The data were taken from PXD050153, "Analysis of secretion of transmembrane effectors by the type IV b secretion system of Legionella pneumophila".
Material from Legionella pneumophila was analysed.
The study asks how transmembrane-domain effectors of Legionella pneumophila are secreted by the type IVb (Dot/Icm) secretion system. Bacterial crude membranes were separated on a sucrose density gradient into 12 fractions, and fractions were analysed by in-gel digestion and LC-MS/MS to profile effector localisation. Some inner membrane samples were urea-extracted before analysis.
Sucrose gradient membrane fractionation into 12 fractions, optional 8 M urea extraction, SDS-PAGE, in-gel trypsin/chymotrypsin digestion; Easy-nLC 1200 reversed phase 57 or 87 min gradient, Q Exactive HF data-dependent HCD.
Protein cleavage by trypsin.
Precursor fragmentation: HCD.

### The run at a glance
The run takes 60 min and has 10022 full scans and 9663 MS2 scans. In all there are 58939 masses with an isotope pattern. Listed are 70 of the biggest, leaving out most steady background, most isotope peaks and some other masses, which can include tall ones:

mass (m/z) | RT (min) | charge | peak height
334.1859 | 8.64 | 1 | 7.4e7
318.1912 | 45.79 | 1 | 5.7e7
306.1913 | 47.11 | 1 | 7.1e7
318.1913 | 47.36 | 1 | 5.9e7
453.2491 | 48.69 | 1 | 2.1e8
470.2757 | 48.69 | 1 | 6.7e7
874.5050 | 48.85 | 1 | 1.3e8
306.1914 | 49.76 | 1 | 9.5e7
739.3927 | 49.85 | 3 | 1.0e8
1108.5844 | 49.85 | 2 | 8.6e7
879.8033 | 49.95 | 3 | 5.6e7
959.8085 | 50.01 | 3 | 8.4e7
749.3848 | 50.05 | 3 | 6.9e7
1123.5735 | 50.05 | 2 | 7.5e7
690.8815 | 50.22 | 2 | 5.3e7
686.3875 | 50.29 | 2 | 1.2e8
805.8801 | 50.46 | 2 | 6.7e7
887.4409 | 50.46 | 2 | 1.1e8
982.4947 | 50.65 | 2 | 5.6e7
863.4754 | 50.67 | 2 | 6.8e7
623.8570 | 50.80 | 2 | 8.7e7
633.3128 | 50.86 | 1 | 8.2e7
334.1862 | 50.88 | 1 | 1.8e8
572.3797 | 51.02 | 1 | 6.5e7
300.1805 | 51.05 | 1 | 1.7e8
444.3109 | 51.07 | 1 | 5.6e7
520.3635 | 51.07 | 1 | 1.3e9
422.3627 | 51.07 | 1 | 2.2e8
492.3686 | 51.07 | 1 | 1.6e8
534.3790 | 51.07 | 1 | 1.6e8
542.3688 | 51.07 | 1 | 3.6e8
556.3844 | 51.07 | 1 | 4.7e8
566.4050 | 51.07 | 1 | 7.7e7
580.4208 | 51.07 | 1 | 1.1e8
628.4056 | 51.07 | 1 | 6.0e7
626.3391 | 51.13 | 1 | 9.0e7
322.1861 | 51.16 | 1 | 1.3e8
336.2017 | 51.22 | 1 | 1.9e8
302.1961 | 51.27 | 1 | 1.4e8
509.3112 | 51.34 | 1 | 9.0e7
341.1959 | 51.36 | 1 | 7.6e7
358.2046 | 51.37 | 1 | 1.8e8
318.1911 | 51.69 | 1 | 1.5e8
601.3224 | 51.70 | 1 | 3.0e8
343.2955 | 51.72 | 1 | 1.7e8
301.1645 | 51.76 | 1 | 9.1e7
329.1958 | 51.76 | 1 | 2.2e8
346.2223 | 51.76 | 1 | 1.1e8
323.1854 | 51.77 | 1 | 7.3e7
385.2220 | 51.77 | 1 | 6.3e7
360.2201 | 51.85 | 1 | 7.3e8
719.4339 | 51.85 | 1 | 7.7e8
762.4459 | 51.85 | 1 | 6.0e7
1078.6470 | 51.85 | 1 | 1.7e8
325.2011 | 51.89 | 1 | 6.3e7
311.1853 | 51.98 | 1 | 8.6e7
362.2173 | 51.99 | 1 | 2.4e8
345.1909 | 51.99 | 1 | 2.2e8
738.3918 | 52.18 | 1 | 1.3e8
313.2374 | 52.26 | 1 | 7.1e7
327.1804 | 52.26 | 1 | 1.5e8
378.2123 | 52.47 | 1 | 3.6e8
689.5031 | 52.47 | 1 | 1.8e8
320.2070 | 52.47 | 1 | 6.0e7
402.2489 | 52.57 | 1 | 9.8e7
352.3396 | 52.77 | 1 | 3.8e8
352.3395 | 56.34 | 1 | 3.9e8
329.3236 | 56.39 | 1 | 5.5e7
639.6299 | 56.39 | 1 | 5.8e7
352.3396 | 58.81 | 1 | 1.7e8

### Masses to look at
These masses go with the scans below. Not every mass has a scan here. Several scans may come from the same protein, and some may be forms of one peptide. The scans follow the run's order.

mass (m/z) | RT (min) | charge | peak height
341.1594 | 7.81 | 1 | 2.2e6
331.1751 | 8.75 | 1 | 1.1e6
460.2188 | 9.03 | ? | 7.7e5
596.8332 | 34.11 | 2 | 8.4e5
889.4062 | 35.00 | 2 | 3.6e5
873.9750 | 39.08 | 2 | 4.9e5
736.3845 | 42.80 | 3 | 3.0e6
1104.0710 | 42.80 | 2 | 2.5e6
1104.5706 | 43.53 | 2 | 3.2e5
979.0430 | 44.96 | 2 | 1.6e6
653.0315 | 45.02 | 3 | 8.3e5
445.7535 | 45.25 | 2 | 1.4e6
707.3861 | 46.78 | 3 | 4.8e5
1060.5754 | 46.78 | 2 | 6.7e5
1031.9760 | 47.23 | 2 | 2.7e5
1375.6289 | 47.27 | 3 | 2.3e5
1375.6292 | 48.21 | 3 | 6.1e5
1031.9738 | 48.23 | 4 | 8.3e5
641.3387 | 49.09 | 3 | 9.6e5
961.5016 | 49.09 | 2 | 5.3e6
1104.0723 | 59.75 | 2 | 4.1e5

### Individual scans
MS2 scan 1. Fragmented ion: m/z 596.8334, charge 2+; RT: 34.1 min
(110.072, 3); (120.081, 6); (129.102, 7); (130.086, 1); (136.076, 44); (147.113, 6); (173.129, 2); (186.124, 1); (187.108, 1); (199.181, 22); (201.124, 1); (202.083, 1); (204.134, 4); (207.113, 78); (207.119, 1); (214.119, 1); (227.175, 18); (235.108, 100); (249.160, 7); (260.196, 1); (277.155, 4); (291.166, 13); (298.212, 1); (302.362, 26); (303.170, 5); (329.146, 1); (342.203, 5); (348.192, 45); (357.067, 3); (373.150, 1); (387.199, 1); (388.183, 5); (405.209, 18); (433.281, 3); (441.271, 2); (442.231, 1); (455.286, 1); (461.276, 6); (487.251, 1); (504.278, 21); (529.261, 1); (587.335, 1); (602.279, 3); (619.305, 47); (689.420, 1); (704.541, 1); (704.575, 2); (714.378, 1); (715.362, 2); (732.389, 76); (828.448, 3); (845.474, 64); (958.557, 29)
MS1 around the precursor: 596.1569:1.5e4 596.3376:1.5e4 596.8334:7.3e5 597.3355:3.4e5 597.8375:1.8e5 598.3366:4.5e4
Ions assigned: 129.102 [y1-H2O]; 130.086 [y1-NH3]; 136.076 [Imm-Y]; 147.113 [y1]; 186.124 [y2-H2O]; 187.108 [y2-NH3]; 199.181 [int IL-CO]; 202.083 [int NS]; 204.134 [y2]; 207.113 [a2]; 214.119 [int VN]; 227.175 [int IL]; 235.108 [b2]; 249.160 [int YI-CO]; 277.155 [int YI]; 291.166 [y3]; 329.146 [int DVN]; 342.203 [int LID]; 348.192 [b3]; 387.199 [y4-H2O]; 388.183 [y4-NH3]; 405.209 [y4]; 433.281 [a4]; 441.271 [int LIDV]; 442.231 [int IDVN]; 455.286 [int ILID]; 461.276 [b4]; 487.251 [y5-NH3]; 504.278 [y5]; 602.279 [y6-NH3]; 619.305 [y6]; 714.378 [y7-H2O]; 715.362 [y7-NH3]; 732.389 [y7]; 828.448 [y8-NH3]; 845.474 [y8]; 958.557 [y9]
Leading candidate: AYILIDVNSGK 99%
Source protein: serine-type D-Ala-D-Ala carboxypeptidase (JBK99_02155, A0A4T1ZLM0)

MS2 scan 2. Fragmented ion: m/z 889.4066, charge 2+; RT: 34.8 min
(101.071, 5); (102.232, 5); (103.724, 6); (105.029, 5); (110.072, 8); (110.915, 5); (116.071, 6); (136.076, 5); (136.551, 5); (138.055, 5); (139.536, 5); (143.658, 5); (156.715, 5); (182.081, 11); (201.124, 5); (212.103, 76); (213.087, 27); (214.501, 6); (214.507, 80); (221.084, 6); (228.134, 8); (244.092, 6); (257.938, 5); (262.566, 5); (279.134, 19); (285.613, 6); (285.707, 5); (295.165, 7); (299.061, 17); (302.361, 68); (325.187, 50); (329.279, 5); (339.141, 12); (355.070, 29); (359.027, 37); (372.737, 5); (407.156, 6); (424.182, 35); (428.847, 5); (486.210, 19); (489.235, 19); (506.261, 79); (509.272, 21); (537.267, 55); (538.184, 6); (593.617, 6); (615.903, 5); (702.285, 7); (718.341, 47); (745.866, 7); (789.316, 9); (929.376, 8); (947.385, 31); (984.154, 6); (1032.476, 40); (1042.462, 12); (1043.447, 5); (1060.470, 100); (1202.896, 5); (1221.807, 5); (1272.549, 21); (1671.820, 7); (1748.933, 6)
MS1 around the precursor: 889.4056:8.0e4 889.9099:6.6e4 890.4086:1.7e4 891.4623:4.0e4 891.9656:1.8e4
Ions assigned: 110.072 [Imm-H]; 136.076 [Imm-Y]; 182.081 [y1]; 295.165 [y2]; 325.187 [int PNL]; 339.141 [b3]; 424.182 [int PDPN]; 486.210 [b4]; 489.235 [y4-NH3]; 506.261 [y4]; 537.267 [int PDPNL]; 702.285 [b6]; 718.341 [y6]; 789.316 [b7]; 929.376 [b9-H2O]; 947.385 [b9]; 1032.476 [a10]; 1042.462 [b10-H2O]; 1043.447 [b10-NH3]; 1060.470 [b10]; 1272.549 [b12]
Leading candidate: NSHFTDSTGLPDPNLY 99%
Source protein: serine-type D-Ala-D-Ala carboxypeptidase (JBK99_02155, A0A4T1ZLM0)

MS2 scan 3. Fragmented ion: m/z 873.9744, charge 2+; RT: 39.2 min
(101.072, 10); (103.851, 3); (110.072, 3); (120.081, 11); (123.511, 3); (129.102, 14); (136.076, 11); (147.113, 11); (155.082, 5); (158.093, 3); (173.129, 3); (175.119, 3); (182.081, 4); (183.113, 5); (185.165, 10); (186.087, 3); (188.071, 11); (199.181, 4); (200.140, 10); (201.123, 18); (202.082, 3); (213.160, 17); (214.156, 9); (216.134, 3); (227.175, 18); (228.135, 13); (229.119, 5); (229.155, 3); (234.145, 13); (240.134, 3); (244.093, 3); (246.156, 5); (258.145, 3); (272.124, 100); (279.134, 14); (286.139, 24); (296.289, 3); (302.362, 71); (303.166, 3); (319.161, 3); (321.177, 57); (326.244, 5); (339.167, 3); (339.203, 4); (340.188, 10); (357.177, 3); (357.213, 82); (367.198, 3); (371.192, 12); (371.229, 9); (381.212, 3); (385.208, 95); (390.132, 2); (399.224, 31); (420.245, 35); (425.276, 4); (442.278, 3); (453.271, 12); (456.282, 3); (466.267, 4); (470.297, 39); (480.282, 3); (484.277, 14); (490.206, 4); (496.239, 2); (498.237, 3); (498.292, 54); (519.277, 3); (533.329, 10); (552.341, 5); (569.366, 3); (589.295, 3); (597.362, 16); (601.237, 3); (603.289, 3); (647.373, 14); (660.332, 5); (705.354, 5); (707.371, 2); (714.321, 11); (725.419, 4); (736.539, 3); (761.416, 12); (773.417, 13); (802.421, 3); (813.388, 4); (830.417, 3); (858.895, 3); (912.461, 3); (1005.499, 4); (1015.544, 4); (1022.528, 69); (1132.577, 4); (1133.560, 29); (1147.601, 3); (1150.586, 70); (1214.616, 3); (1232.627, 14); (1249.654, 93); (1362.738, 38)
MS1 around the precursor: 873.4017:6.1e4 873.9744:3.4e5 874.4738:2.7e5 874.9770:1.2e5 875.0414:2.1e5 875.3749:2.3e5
Ions assigned: 101.072 [Imm-Q]; 120.081 [Imm-F]; 129.102 [a2]; 147.113 [y1]; 185.165 [int IV-CO]; 199.181 [int II-CO]; 200.140 [int VQ-CO]; 201.123 [int DI-CO]; 213.160 [int IV]; 216.134 [y2-H2O]; 227.175 [int II]; 228.135 [int VQ]; 229.119 [int DI]; 234.145 [y2]; 272.124 [b3]; 286.139 [int GDI]; 303.166 [y3-H2O]; 321.177 [y3]; 326.244 [int IIV]; 357.213 [a4]; 367.198 [b4-H2O]; 385.208 [b4]; 399.224 [int GDII]; 420.245 [y4]; 470.297 [a5]; 480.282 [b5-H2O]; 490.206 [int FNNN]; 498.292 [b5]; 533.329 [y5]; 569.366 [a6]; 597.362 [b6]; 647.373 [y6]; 725.419 [b7]; 761.416 [y7]; 1005.499 [y9-NH3]; 1022.528 [y9]; 1132.577 [y10-H2O]; 1133.560 [y10-NH3]; 1150.586 [y10]; 1214.616 [b11]; 1232.627 [y11-NH3]; 1249.654 [y11]; 1362.738 [y12]
Leading candidate: VGDIIVQFNNNIVSSK 99%
Source protein: serine-type D-Ala-D-Ala carboxypeptidase (JBK99_02155, A0A4T1ZLM0)

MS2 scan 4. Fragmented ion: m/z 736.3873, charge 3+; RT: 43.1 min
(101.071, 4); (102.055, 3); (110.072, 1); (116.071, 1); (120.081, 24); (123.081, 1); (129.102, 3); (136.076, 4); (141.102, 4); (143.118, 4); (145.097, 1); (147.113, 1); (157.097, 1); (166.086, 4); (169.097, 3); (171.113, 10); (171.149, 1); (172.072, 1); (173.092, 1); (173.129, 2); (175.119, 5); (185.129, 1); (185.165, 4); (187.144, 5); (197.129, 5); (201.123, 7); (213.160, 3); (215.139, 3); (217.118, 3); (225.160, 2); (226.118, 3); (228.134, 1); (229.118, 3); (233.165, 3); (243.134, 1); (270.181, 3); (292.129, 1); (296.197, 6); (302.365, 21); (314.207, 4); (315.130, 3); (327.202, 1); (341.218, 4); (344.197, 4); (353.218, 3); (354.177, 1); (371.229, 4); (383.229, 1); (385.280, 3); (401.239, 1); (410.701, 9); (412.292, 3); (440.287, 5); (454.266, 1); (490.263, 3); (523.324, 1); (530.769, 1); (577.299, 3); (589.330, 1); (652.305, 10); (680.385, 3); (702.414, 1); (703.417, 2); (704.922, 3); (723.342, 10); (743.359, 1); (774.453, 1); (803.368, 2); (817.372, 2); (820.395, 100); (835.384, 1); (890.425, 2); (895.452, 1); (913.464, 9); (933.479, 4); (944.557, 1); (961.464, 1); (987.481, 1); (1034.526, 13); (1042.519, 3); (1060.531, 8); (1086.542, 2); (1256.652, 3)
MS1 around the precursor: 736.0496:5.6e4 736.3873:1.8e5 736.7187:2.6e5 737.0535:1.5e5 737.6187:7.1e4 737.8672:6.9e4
Ions assigned: 101.071 [Imm-Q]; 102.055 [Imm-E]; 120.081 [Imm-F]; 129.102 [int VG-CO]; 136.076 [Imm-Y]; 141.102 [int PA-CO]; 143.118 [a2]; 157.097 [int VG]; 169.097 [int PA]; 171.113 [b2]; 175.119 [y1]; 187.144 [int LT-CO]; 197.129 [int LT-H2O]; 215.139 [int LT]; 226.118 [int PAG]; 228.134 [int AVG]; 270.181 [b3]; 292.129 [int QY]; 327.202 [b4]; 341.218 [int AVGL]; 354.177 [int PAGQ]; 371.229 [int VGLT]; 383.229 [int TIPA]; 410.701 [y7^2]; 412.292 [a5]; 440.287 [b5]; 490.263 [int QFIT]; 523.324 [b6-H2O]; 652.305 [y5]; 723.342 [y6]; 803.368 [y7-NH3]; 820.395 [y7]; 895.452 [b9-H2O]; 913.464 [b9]; 933.479 [y8]; 1034.526 [y9]; 1042.519 [b10-H2O]; 1060.531 [b10]; 1256.652 [b12-H2O]
Leading candidate: VAVGLTEDQFITIPAGQYER 99%
Source protein: serine-type D-Ala-D-Ala carboxypeptidase (JBK99_02155, A0A4T1ZLM0)

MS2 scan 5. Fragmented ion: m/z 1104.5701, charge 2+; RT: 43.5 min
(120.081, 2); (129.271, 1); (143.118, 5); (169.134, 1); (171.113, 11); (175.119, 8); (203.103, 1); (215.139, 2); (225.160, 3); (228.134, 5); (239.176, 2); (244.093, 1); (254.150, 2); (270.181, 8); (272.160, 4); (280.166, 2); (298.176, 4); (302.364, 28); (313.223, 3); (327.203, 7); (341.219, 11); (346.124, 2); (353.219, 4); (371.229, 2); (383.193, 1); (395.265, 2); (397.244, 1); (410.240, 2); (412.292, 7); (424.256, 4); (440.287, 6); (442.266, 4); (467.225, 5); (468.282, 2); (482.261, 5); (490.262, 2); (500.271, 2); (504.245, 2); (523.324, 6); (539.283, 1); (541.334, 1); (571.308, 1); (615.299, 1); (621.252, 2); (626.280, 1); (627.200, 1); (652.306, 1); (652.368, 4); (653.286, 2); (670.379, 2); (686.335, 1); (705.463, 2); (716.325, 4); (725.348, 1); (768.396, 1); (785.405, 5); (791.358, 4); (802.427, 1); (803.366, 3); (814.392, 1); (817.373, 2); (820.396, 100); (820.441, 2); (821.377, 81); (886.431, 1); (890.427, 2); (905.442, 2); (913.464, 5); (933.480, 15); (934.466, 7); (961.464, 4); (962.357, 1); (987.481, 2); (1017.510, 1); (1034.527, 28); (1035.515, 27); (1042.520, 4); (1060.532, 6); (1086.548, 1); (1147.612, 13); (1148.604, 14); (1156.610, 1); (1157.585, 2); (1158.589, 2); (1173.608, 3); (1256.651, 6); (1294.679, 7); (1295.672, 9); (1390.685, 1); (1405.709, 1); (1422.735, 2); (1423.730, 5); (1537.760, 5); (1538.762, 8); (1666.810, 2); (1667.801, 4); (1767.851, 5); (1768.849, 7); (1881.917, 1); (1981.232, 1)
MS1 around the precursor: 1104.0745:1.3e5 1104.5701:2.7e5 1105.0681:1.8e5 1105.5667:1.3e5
Ions assigned: 120.081 [Imm-F]; 143.118 [a2]; 171.113 [b2]; 175.119 [y1]; 215.139 [int LT]; 228.134 [int AVG]; 244.093 [int DQ]; 254.150 [int GLT-H2O]; 270.181 [b3]; 272.160 [int GLT]; 327.203 [b4]; 341.219 [int AVGL]; 346.124 [int TED]; 371.229 [int VGLT]; 412.292 [a5]; 440.287 [b5]; 467.225 [y3]; 504.245 [int DQFI]; 523.324 [b6-H2O]; 541.334 [b6]; 652.306 [y5]; 652.368 [b7-H2O]; 670.379 [b7]; 785.405 [b8]; 803.366 [y7-NH3]; 820.396 [y7]; 913.464 [b9]; 933.480 [y8]; 1017.510 [y9-NH3]; 1034.527 [y9]; 1042.520 [b10-H2O]; 1060.532 [b10]; 1147.612 [y10]; 1173.608 [b11]; 1256.651 [b12-H2O]; 1294.679 [y11]; 1295.672 [y11 isotope]; 1405.709 [y12-NH3]; 1422.735 [y12]; 1423.730 [y12 isotope]; 1537.760 [y13]; 1538.762 [y13 isotope]; 1666.810 [y14]; 1667.801 [y14 isotope]; 1767.851 [y15]; 1768.849 [y15 isotope]
Leading candidate: VAVGLTEDQFITIPAGQYER as its M+1 isotope 90%
Source protein: serine-type D-Ala-D-Ala carboxypeptidase (JBK99_02155, A0A4T1ZLM0)

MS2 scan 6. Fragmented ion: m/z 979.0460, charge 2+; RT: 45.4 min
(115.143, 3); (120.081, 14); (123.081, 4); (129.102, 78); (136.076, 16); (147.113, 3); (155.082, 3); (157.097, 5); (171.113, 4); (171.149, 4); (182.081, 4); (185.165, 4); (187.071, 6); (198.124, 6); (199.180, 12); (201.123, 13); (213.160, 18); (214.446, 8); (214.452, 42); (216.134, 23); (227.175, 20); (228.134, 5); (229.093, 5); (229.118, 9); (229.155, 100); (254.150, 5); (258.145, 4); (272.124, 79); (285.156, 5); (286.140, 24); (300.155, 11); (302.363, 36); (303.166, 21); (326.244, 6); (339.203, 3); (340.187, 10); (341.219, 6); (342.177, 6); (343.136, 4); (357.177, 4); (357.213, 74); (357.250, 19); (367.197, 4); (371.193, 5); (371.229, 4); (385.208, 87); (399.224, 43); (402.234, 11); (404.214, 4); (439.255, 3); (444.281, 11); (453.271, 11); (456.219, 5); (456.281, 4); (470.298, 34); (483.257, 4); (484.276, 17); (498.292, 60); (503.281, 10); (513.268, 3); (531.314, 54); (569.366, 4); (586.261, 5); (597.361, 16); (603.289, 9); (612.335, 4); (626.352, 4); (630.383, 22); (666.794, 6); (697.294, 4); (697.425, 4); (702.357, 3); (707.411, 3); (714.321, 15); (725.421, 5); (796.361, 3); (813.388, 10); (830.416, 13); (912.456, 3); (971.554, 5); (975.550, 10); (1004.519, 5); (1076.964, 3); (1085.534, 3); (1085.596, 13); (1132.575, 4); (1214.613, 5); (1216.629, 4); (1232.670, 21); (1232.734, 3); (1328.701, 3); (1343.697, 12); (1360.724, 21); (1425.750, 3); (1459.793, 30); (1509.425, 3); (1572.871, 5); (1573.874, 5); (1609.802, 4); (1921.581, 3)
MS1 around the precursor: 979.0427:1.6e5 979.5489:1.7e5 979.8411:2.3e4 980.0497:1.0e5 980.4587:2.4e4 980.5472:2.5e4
Relative to scan 3, the neutral mass is about 210.14 Da heavier. Shared peaks include scan 3's b3, b4, b5, b6, b7 and b11. Moved by the same mass: scan 3's y1 to 357.250 (y3 here), y2 to 444.281 (y4 here), y3 to 531.314 (y5 here), y4 to 630.383 (y6 here), y7 to 971.554 (y9 here).
Ions assigned: 120.081 [Imm-F]; 129.102 [a2]; 157.097 [b2]; 185.165 [int IV-CO]; 198.124 [int SK-H2O]; 199.180 [int II-CO]; 201.123 [int DI-CO]; 213.160 [int IV]; 216.134 [int SK]; 227.175 [int II]; 228.134 [int VQ]; 229.093 [int NN]; 229.118 [int DI]; 229.155 [y2]; 272.124 [b3]; 285.156 [int SSK-H2O]; 286.140 [int GDI]; 303.166 [int SSK]; 326.244 [int IIV]; 341.219 [int IVQ]; 342.177 [int NNI]; 343.136 [int NNN]; 357.213 [a4]; 357.250 [y3]; 367.197 [b4-H2O]; 385.208 [b4]; 399.224 [int GDII]; 402.234 [int VSSK]; 444.281 [y4]; 456.219 [int NNNI]; 470.298 [a5]; 498.292 [b5]; 531.314 [y5]; 569.366 [a6]; 597.361 [b6]; 630.383 [y6]; 697.425 [a7]; 707.411 [b7-H2O]; 725.421 [b7]; 971.554 [y9]; 1085.596 [y10]; 1214.613 [b11]; 1232.670 [y11]; 1343.697 [y12-NH3]; 1360.724 [y12]; 1459.793 [y13]; 1572.871 [y14]; 1573.874 [y14 isotope]
Leading candidate: VGDIIVQFNNNIVSSKPL 99%
Source protein: serine-type D-Ala-D-Ala carboxypeptidase (JBK99_02155, A0A4T1ZLM0)

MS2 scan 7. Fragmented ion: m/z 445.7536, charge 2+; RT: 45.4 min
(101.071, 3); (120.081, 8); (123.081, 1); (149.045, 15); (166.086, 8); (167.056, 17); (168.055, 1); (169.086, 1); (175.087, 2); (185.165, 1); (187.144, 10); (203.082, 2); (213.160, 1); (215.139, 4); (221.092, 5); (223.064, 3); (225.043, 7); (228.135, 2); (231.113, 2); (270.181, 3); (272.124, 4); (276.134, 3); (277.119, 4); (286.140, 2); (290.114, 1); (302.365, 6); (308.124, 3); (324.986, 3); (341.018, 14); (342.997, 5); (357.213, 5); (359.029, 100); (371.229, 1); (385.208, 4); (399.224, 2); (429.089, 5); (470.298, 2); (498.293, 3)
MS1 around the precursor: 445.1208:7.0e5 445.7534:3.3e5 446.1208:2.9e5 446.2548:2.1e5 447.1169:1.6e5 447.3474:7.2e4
Against scan 3, this peptide measures about 856.44 Da lighter. Recurring here: that scan's b3, b4 and b5. Moved by the same mass: scan 3's y9 to 166.086 (y1 here).
Ions assigned: 101.071 [Imm-Q]; 120.081 [Imm-F]; 166.086 [y1]; 272.124 [b3]; 276.134 [y2-H2O]; 277.119 [y2-NH3]; 357.213 [a4]; 385.208 [b4]; 470.298 [a5]; 498.293 [b5]
Leading candidate: VGDIIVQF 70%
Source protein: serine-type D-Ala-D-Ala carboxypeptidase (JBK99_02155, A0A4T1ZLM0), if the peptide is right

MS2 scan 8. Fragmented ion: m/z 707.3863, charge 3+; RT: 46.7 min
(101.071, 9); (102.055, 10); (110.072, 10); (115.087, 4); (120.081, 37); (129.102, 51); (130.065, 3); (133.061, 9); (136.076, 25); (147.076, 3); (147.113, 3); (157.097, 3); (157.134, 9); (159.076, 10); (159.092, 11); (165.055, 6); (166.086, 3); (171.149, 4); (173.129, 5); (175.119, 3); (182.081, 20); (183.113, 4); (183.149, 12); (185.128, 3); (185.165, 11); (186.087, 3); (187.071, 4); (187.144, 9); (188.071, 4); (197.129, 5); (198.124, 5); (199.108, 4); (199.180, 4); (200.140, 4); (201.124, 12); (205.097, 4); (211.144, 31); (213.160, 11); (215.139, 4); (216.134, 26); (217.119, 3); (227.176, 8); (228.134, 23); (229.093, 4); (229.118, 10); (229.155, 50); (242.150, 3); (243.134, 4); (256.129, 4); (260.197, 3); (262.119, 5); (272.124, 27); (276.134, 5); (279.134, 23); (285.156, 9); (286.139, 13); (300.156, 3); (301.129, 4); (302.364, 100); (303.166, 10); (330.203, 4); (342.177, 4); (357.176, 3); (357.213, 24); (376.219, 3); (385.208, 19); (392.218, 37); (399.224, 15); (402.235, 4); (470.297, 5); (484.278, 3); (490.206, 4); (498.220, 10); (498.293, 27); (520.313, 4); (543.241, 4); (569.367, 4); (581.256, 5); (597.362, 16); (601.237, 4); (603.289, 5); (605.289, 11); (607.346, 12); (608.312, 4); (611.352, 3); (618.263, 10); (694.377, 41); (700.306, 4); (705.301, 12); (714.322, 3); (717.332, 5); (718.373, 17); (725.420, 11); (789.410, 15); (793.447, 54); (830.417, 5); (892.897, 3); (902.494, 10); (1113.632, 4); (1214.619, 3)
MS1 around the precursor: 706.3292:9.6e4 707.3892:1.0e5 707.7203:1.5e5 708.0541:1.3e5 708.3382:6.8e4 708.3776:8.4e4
Against scan 6, the neutral mass is about 163.06 Da heavier. Shared peaks include that scan's b2, b3, b4, b5, b6, b7 and b11. Moved by the same mass: that scan's y2 to 392.218 (y3 here), y3 to 520.313 (y4 here), y4 to 607.346 (y5 here), y5 to 694.377 (y6 here), y6 to 793.447 (y7 here).
Ions assigned: 101.071 [Imm-Q]; 120.081 [Imm-F]; 129.102 [a2]; 136.076 [Imm-Y]; 157.097 [b2]; 182.081 [y1]; 272.124 [b3]; 285.156 [int SSK-H2O]; 286.139 [int GDI]; 303.166 [int SSK]; 342.177 [int NNI]; 357.213 [a4]; 385.208 [b4]; 392.218 [y3]; 399.224 [int GDII]; 402.235 [int VSSK]; 470.297 [a5]; 490.206 [int FNNN]; 498.293 [b5]; 520.313 [y4]; 569.367 [a6]; 597.362 [b6]; 607.346 [y5]; 694.377 [y6]; 725.420 [b7]; 793.447 [y7]; 1214.619 [b11]
Leading candidate: VGDIIVQFNNNIVSSKPLY 99%
Source protein: serine-type D-Ala-D-Ala carboxypeptidase (JBK99_02155, A0A4T1ZLM0)

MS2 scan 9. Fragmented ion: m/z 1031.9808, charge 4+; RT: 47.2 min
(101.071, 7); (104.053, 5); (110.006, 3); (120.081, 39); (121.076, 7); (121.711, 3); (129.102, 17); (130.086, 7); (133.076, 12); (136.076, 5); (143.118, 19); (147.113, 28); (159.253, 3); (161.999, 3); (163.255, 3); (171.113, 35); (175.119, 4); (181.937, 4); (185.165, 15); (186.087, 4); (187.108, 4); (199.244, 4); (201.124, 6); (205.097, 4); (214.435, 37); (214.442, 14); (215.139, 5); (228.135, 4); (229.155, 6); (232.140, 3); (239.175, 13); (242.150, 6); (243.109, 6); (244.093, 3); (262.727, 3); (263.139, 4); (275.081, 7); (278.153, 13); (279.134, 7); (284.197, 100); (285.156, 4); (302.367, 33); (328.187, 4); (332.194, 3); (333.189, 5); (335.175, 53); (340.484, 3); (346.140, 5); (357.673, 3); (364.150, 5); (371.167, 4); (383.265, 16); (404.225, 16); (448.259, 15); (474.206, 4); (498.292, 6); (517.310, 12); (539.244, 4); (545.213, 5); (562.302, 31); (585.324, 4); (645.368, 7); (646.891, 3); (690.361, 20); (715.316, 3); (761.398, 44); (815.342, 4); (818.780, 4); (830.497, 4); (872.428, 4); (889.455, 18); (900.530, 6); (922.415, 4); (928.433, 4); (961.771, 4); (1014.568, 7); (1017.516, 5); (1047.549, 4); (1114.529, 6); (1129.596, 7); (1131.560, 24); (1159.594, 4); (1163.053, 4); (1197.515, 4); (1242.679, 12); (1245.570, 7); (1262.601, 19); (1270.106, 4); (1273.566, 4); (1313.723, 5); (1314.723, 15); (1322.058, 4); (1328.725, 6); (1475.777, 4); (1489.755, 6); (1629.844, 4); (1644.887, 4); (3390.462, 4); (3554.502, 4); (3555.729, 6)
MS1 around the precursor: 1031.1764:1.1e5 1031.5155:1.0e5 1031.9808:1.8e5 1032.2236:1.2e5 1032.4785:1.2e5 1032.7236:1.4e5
Ions assigned: 101.071 [Imm-Q]; 104.053 [Imm-M]; 120.081 [Imm-F]; 129.102 [y1-H2O]; 130.086 [y1-NH3]; 143.118 [a2]; 147.113 [y1]; 171.113 [b2]; 186.087 [int NA]; 228.135 [int NL]; 243.109 [int NQ]; 244.093 [int EN]; 278.153 [y2]; 284.197 [b3]; 285.156 [int NLG]; 328.187 [int IVD]; 335.175 [y3]; 346.140 [int FTD-H2O]; 364.150 [int FTD]; 371.167 [int NQQ]; 383.265 [b4]; 448.259 [y4]; 498.292 [b5]; 562.302 [y5]; 585.324 [b6]; 690.361 [y6]; 761.398 [y7]; 872.428 [y8-NH3]; 889.455 [y8]; 1017.516 [y9]; 1114.529 [y10-NH3]; 1131.560 [y10]; 1245.570 [y11-NH3]; 1262.601 [y11]
Leading candidate: GIIVDSGNDAC(+57.02)VAM(+15.99)AEHLGGSENAFTDIMNQQAQNLGMK as its M+2 isotope 65%; or GIIVDSGN(+0.98)DAC(+57.02)VAM(+15.99)AEHLGGSENAFTDIMNQQAQNLGMK as its M+1 isotope 20%
Source protein: serine-type D-Ala-D-Ala carboxypeptidase (JBK99_02155, A0A4T1ZLM0)

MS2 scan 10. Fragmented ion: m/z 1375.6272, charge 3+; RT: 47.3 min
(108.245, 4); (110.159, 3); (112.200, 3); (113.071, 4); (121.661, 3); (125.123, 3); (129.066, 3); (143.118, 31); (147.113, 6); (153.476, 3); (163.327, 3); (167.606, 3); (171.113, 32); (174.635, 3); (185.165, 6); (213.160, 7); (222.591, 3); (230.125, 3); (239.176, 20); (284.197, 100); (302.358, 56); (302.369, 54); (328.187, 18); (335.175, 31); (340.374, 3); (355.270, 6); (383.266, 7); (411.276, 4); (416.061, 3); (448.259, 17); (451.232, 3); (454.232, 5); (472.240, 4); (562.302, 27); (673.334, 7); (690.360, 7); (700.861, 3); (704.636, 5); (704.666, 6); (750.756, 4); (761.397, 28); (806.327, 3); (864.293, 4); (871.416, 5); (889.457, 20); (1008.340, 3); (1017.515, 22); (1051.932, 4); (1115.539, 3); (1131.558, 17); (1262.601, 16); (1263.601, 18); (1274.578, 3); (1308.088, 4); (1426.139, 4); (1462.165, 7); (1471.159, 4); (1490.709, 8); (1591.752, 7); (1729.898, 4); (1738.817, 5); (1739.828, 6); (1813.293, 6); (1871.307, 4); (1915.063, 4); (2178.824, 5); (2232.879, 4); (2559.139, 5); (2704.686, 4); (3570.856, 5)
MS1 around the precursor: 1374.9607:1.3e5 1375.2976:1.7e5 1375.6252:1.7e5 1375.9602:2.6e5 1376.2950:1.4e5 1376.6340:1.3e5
Ions assigned: 143.118 [a2]; 147.113 [y1]; 171.113 [b2]; 185.165 [int IV-CO]; 213.160 [int IV]; 284.197 [b3]; 328.187 [int IVD]; 335.175 [y3]; 355.270 [a4]; 383.266 [b4]; 448.259 [y4]; 451.232 [int AEHL]; 562.302 [y5]; 673.334 [y6-NH3]; 690.360 [y6]; 761.397 [y7]; 871.416 [b9]; 889.457 [y8]; 1017.515 [y9]; 1131.558 [y10]; 1262.601 [y11]; 1263.601 [y11 isotope]; 1308.088 [b26-H2O^2]; 1426.139 [y26^2]; 1490.709 [y13]; 1591.752 [y14]; 1738.817 [y15]; 1739.828 [y15 isotope]; 1813.293 [y34^2]
Leading candidate: GIIVDSGNDAC(+57.02)VAM(+15.99)AEHLGGSENAFTDIMNQQAQNLGMK as its M+2 isotope 90%; or GIIVDSGNDAC(+57.02)VAM(+15.99)AEHLGGSEN(+0.98)AFTDIMNQQAQNLGMK as its M+1 isotope 5%
Source protein: serine-type D-Ala-D-Ala carboxypeptidase (JBK99_02155, A0A4T1ZLM0)

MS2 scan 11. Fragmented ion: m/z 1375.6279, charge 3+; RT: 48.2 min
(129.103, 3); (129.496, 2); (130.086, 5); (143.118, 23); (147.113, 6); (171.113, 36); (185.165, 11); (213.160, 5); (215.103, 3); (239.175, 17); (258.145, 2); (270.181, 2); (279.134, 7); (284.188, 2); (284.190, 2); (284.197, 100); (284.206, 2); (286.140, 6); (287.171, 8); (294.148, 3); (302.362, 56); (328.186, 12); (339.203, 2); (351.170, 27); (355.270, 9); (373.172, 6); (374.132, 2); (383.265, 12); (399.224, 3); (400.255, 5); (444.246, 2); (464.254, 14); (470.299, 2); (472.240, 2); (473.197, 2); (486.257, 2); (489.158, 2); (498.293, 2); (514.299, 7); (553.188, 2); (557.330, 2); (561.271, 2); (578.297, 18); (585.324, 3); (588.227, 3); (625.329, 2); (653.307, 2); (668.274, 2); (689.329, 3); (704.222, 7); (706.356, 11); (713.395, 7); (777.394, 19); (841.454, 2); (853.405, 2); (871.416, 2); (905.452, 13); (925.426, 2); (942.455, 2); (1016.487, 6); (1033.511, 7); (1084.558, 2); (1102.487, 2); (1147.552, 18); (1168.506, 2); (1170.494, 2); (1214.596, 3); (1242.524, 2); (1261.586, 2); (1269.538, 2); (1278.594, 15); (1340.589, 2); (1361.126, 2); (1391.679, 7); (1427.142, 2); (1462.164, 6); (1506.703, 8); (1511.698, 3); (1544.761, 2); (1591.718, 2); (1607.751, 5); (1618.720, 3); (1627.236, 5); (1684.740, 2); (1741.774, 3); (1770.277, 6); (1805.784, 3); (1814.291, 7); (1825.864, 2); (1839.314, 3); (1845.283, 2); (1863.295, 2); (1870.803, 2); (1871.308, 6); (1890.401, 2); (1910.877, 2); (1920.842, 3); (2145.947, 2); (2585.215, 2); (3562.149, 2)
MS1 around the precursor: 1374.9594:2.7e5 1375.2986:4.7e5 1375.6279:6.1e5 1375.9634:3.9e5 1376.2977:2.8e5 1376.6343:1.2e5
Ions assigned: 129.103 [y1-H2O]; 130.086 [y1-NH3]; 143.118 [a2]; 147.113 [y1]; 171.113 [b2]; 185.165 [int IV-CO]; 213.160 [int IV]; 215.103 [int VD]; 284.197 [b3]; 287.171 [y3-CH4SO]; 294.148 [y2]; 328.186 [int IVD]; 351.170 [y3]; 355.270 [a4]; 374.132 [int DSGN]; 383.265 [b4]; 400.255 [y4-CH4SO]; 464.254 [y4]; 470.299 [a5]; 498.293 [b5]; 514.299 [y5-CH4SO]; 557.330 [a6]; 561.271 [y5-NH3]; 578.297 [y5]; 585.324 [b6]; 689.329 [y6-NH3]; 706.356 [y6]; 713.395 [y7-CH4SO]; 777.394 [y7]; 841.454 [y8-CH4SO]; 853.405 [b9-H2O]; 871.416 [b9]; 905.452 [y8]; 925.426 [b10-NH3]; 942.455 [b10]; 1016.487 [y9-NH3]; 1033.511 [y9]; 1102.487 [b11]; 1147.552 [y10]; 1214.596 [y11-CH4SO]; 1278.594 [y11]; 1361.126 [y25^2]; 1391.679 [y12]; 1462.164 [y27^2]; 1506.703 [y13]; 1511.698 [y28^2]; 1591.718 [y29^2]; 1607.751 [y14]; 1618.720 [y30-NH3^2]; 1627.236 [y30^2]; 1684.740 [y31^2]; 1741.774 [y32^2]; 1770.277 [y33^2]; 1825.864 [y16]; 1871.308 [y35^2]; 1910.877 [b19]; 1920.842 [y36^2]
Leading candidate: GIIVDSGNDAC(+57.02)VAMAEHLGGSEN(+0.98)AFTDIMNQQAQNLGM(+15.99)K as its M+1 isotope 90%
Source protein: serine-type D-Ala-D-Ala carboxypeptidase (JBK99_02155, A0A4T1ZLM0)

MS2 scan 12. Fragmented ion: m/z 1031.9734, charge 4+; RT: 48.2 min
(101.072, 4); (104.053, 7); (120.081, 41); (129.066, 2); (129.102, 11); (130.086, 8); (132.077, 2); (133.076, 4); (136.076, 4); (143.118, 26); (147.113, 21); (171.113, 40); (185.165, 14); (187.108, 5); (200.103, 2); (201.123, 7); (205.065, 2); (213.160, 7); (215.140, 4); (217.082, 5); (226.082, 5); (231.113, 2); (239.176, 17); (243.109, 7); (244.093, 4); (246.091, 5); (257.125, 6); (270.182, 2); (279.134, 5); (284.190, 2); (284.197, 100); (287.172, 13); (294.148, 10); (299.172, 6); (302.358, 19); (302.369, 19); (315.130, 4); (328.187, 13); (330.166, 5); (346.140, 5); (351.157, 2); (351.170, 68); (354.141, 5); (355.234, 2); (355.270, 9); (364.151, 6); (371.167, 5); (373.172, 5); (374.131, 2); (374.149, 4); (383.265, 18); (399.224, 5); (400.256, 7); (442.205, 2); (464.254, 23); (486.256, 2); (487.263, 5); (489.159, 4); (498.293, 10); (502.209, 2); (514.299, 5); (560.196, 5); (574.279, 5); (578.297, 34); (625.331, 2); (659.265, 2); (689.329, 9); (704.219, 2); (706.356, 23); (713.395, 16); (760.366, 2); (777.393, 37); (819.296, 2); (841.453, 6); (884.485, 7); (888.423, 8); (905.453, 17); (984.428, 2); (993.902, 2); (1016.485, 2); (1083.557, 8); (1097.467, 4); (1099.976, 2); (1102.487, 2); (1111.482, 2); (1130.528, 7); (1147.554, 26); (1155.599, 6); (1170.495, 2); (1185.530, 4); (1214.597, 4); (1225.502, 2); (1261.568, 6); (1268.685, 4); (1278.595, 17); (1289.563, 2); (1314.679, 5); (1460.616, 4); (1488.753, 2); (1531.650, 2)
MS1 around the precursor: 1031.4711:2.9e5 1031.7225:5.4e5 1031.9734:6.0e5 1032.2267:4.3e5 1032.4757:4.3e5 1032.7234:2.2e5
Ions assigned: 101.072 [Imm-Q]; 104.053 [Imm-M]; 120.081 [Imm-F]; 129.102 [y1-H2O]; 130.086 [y1-NH3]; 143.118 [a2]; 147.113 [y1]; 171.113 [b2]; 185.165 [int IV-CO]; 200.103 [int QA]; 205.065 [int GM(+15.99)]; 213.160 [int IV]; 217.082 [int SE]; 226.082 [int EN-H2O]; 243.109 [int NQ]; 244.093 [int EN]; 246.091 [int MN]; 257.125 [int QQ]; 284.197 [b3]; 287.172 [y3-CH4SO]; 294.148 [y2]; 315.130 [int ENA]; 328.187 [int IVD]; 330.166 [int TDI]; 346.140 [int FTD-H2O]; 351.170 [y3]; 355.270 [a4]; 364.151 [int FTD]; 371.167 [int NQQ]; 374.131 [int DSGN]; 374.149 [int MNQ]; 383.265 [b4]; 400.256 [y4-CH4SO]; 442.205 [int NQQA]; 464.254 [y4]; 498.293 [b5]; 502.209 [int MNQQ]; 514.299 [y5-CH4SO]; 574.279 [y10^2]; 578.297 [y5]; 689.329 [y6-NH3]; 706.356 [y6]; 713.395 [y7-CH4SO]; 760.366 [y7-NH3]; 777.393 [y7]; 841.453 [y8-CH4SO]; 888.423 [y8-NH3]; 905.453 [y8]; 1016.485 [y9-NH3]; 1083.557 [y10-CH4SO]; 1102.487 [b11]; 1130.528 [y10-NH3]; 1147.554 [y10]; 1214.597 [y11-CH4SO]; 1261.568 [y11-NH3]; 1278.595 [y11]
Leading candidate: GIIVDSGNDAC(+57.02)VAMAEHLGGSENAFTDIMNQQAQNLGM(+15.99)K as its M+2 isotope 75%; or GIIVDSGNDAC(+57.02)VAMAEHLGGSEN(+0.98)AFTDIMNQQAQNLGM(+15.99)K as its M+1 isotope 10%
Source protein: serine-type D-Ala-D-Ala carboxypeptidase (JBK99_02155, A0A4T1ZLM0)

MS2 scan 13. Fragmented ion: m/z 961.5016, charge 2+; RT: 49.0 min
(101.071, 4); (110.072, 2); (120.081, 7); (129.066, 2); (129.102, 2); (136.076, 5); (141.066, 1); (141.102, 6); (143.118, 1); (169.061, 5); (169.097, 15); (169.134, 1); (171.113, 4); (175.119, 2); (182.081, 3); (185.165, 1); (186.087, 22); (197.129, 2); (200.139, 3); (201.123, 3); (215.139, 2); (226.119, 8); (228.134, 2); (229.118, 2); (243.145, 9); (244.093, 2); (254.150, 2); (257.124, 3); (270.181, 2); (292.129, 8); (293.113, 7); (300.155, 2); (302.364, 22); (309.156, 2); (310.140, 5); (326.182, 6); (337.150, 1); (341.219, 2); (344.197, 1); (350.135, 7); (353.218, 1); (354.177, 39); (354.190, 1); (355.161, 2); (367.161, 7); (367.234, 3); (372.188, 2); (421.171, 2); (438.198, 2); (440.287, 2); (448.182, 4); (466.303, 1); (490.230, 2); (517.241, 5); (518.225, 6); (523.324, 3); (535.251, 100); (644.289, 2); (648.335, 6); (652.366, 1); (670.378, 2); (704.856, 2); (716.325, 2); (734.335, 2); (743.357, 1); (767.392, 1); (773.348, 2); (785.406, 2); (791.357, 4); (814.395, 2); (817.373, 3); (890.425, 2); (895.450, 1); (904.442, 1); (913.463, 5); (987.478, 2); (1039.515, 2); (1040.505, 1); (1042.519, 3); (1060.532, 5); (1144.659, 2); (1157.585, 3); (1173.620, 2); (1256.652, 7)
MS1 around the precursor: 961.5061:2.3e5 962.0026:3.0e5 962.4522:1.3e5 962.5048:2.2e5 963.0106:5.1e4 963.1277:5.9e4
Compared with scan 4, this peptide measures about 285.15 Da lighter. Recurring here: scan 4's b2, b3, b5, b9 and b10. Moved by the same mass: scan 4's y5 to 367.161 (y3 here), y6 to 438.198 (y4 here), y7 to 535.251 (y5 here), y8 to 648.335 (y6 here).
Ions assigned: 101.071 [Imm-Q]; 120.081 [Imm-F]; 129.066 [int AG]; 136.076 [Imm-Y]; 141.102 [int PA-CO]; 143.118 [a2]; 169.097 [int PA]; 171.113 [b2]; 182.081 [y1]; 186.087 [int GQ]; 197.129 [int LT-H2O]; 215.139 [int LT]; 226.119 [int PAG]; 228.134 [int AVG]; 244.093 [int DQ]; 257.124 [int AGQ]; 270.181 [b3]; 292.129 [y2-H2O]; 293.113 [y2-NH3]; 310.140 [y2]; 341.219 [int AVGL]; 350.135 [y3-NH3]; 354.177 [int PAGQ]; 367.161 [y3]; 421.171 [y4-NH3]; 438.198 [y4]; 440.287 [b5]; 518.225 [y5-NH3]; 523.324 [b6-H2O]; 535.251 [y5]; 648.335 [y6]; 652.366 [b7-H2O]; 670.378 [b7]; 767.392 [b8-H2O]; 785.406 [b8]; 895.450 [b9-H2O]; 913.463 [b9]; 1042.519 [b10-H2O]; 1060.532 [b10]; 1173.620 [b11]; 1256.652 [b12-H2O]
Leading candidate: VAVGLTEDQFITIPAGQY 99%
Source protein: serine-type D-Ala-D-Ala carboxypeptidase (JBK99_02155, A0A4T1ZLM0)

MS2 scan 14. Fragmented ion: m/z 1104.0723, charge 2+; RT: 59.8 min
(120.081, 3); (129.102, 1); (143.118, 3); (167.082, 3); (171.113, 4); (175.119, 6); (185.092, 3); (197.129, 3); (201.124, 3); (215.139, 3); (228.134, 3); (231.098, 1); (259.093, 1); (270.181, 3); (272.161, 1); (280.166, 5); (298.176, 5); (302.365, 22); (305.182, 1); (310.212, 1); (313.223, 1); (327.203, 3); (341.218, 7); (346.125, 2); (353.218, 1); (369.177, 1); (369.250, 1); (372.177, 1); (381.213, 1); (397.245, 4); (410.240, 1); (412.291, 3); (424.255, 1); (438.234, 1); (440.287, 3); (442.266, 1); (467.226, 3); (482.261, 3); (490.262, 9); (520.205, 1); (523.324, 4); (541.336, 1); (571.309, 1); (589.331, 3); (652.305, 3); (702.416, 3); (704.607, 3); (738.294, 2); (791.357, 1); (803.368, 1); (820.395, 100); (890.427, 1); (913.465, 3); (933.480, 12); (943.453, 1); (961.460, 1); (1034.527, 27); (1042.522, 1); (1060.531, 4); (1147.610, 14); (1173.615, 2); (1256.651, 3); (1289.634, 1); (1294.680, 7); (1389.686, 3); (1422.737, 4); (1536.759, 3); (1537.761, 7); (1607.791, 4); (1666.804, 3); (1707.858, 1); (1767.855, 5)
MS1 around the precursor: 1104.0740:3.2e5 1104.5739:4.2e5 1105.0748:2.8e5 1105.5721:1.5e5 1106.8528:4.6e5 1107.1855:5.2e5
Same neutral mass as scan 4, in a different charge state, but 17 min later. Shared peaks include scan 4's b5, b9, b10, y1, y5, y7, y8 and y9.
Ions assigned: 120.081 [Imm-F]; 143.118 [a2]; 171.113 [b2]; 175.119 [y1]; 197.129 [int LT-H2O]; 215.139 [int LT]; 228.134 [int AVG]; 231.098 [int TE]; 270.181 [b3]; 272.161 [int GLT]; 327.203 [b4]; 341.218 [int AVGL]; 346.125 [int TED]; 412.291 [a5]; 440.287 [b5]; 467.226 [y3]; 520.205 [int EDQF]; 523.324 [b6-H2O]; 541.336 [b6]; 652.305 [y5]; 803.368 [y7-NH3]; 820.395 [y7]; 913.465 [b9]; 933.480 [y8]; 1034.527 [y9]; 1042.522 [b10-H2O]; 1060.531 [b10]; 1147.610 [y10]; 1173.615 [b11]; 1256.651 [b12-H2O]; 1294.680 [y11]; 1422.737 [y12]; 1537.761 [y13]; 1666.804 [y14]; 1767.855 [y15]
Leading candidate: VAVGLTEDQFITIPAGQYER 99%
Source protein: serine-type D-Ala-D-Ala carboxypeptidase (JBK99_02155, A0A4T1ZLM0)

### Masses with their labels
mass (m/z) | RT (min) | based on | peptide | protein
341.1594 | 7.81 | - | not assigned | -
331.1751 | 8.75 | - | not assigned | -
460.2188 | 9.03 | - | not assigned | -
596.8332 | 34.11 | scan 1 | AYILIDVNSGK | serine-type D-Ala-D-Ala carboxypeptidase (A0A4T1ZLM0)
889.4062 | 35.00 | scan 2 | NSHFTDSTGLPDPNLY | serine-type D-Ala-D-Ala carboxypeptidase (A0A4T1ZLM0)
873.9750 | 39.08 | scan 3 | VGDIIVQFNNNIVSSK | serine-type D-Ala-D-Ala carboxypeptidase (A0A4T1ZLM0)
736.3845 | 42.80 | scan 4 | VAVGLTEDQFITIPAGQYER | serine-type D-Ala-D-Ala carboxypeptidase (A0A4T1ZLM0)
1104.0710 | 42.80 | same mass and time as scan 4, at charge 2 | VAVGLTEDQFITIPAGQYER | serine-type D-Ala-D-Ala carboxypeptidase (A0A4T1ZLM0)
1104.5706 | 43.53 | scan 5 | VAVGLTEDQFITIPAGQYER as its M+1 isotope | serine-type D-Ala-D-Ala carboxypeptidase (A0A4T1ZLM0)
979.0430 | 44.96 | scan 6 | VGDIIVQFNNNIVSSKPL | serine-type D-Ala-D-Ala carboxypeptidase (A0A4T1ZLM0)
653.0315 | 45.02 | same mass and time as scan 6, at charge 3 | VGDIIVQFNNNIVSSKPL | serine-type D-Ala-D-Ala carboxypeptidase (A0A4T1ZLM0)
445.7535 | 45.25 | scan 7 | VGDIIVQF (uncertain) | serine-type D-Ala-D-Ala carboxypeptidase (A0A4T1ZLM0), if the peptide is right
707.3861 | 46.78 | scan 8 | VGDIIVQFNNNIVSSKPLY | serine-type D-Ala-D-Ala carboxypeptidase (A0A4T1ZLM0)
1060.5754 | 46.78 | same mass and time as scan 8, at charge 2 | VGDIIVQFNNNIVSSKPLY | serine-type D-Ala-D-Ala carboxypeptidase (A0A4T1ZLM0)
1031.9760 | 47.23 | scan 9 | GIIVDSGNDAC(+57.02)VAM(+15.99)AEHLGGSENAFTDIMNQQAQNLGMK as its M+2 isotope (uncertain) | serine-type D-Ala-D-Ala carboxypeptidase (A0A4T1ZLM0)
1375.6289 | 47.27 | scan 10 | GIIVDSGNDAC(+57.02)VAM(+15.99)AEHLGGSENAFTDIMNQQAQNLGMK as its M+2 isotope | serine-type D-Ala-D-Ala carboxypeptidase (A0A4T1ZLM0)
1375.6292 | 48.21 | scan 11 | GIIVDSGNDAC(+57.02)VAMAEHLGGSEN(+0.98)AFTDIMNQQAQNLGM(+15.99)K as its M+1 isotope | serine-type D-Ala-D-Ala carboxypeptidase (A0A4T1ZLM0)
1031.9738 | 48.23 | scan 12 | GIIVDSGNDAC(+57.02)VAMAEHLGGSENAFTDIMNQQAQNLGM(+15.99)K as its M+2 isotope (uncertain) | serine-type D-Ala-D-Ala carboxypeptidase (A0A4T1ZLM0)
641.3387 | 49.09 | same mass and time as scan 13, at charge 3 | VAVGLTEDQFITIPAGQY | serine-type D-Ala-D-Ala carboxypeptidase (A0A4T1ZLM0)
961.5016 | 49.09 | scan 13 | VAVGLTEDQFITIPAGQY | serine-type D-Ala-D-Ala carboxypeptidase (A0A4T1ZLM0)
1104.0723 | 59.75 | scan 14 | VAVGLTEDQFITIPAGQYER | serine-type D-Ala-D-Ala carboxypeptidase (A0A4T1ZLM0)

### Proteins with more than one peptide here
- Scans 1, 2, 3, 4, 5, 6, 8, 9, 10, 11, 12, 13 and 14: 8 peptides of serine-type D-Ala-D-Ala carboxypeptidase (JBK99_02155, A0A4T1ZLM0). These scans cover residues 82-92, 162-216, 344-363 and 384-402 of its 430 residues. Scan 7 may belong here too.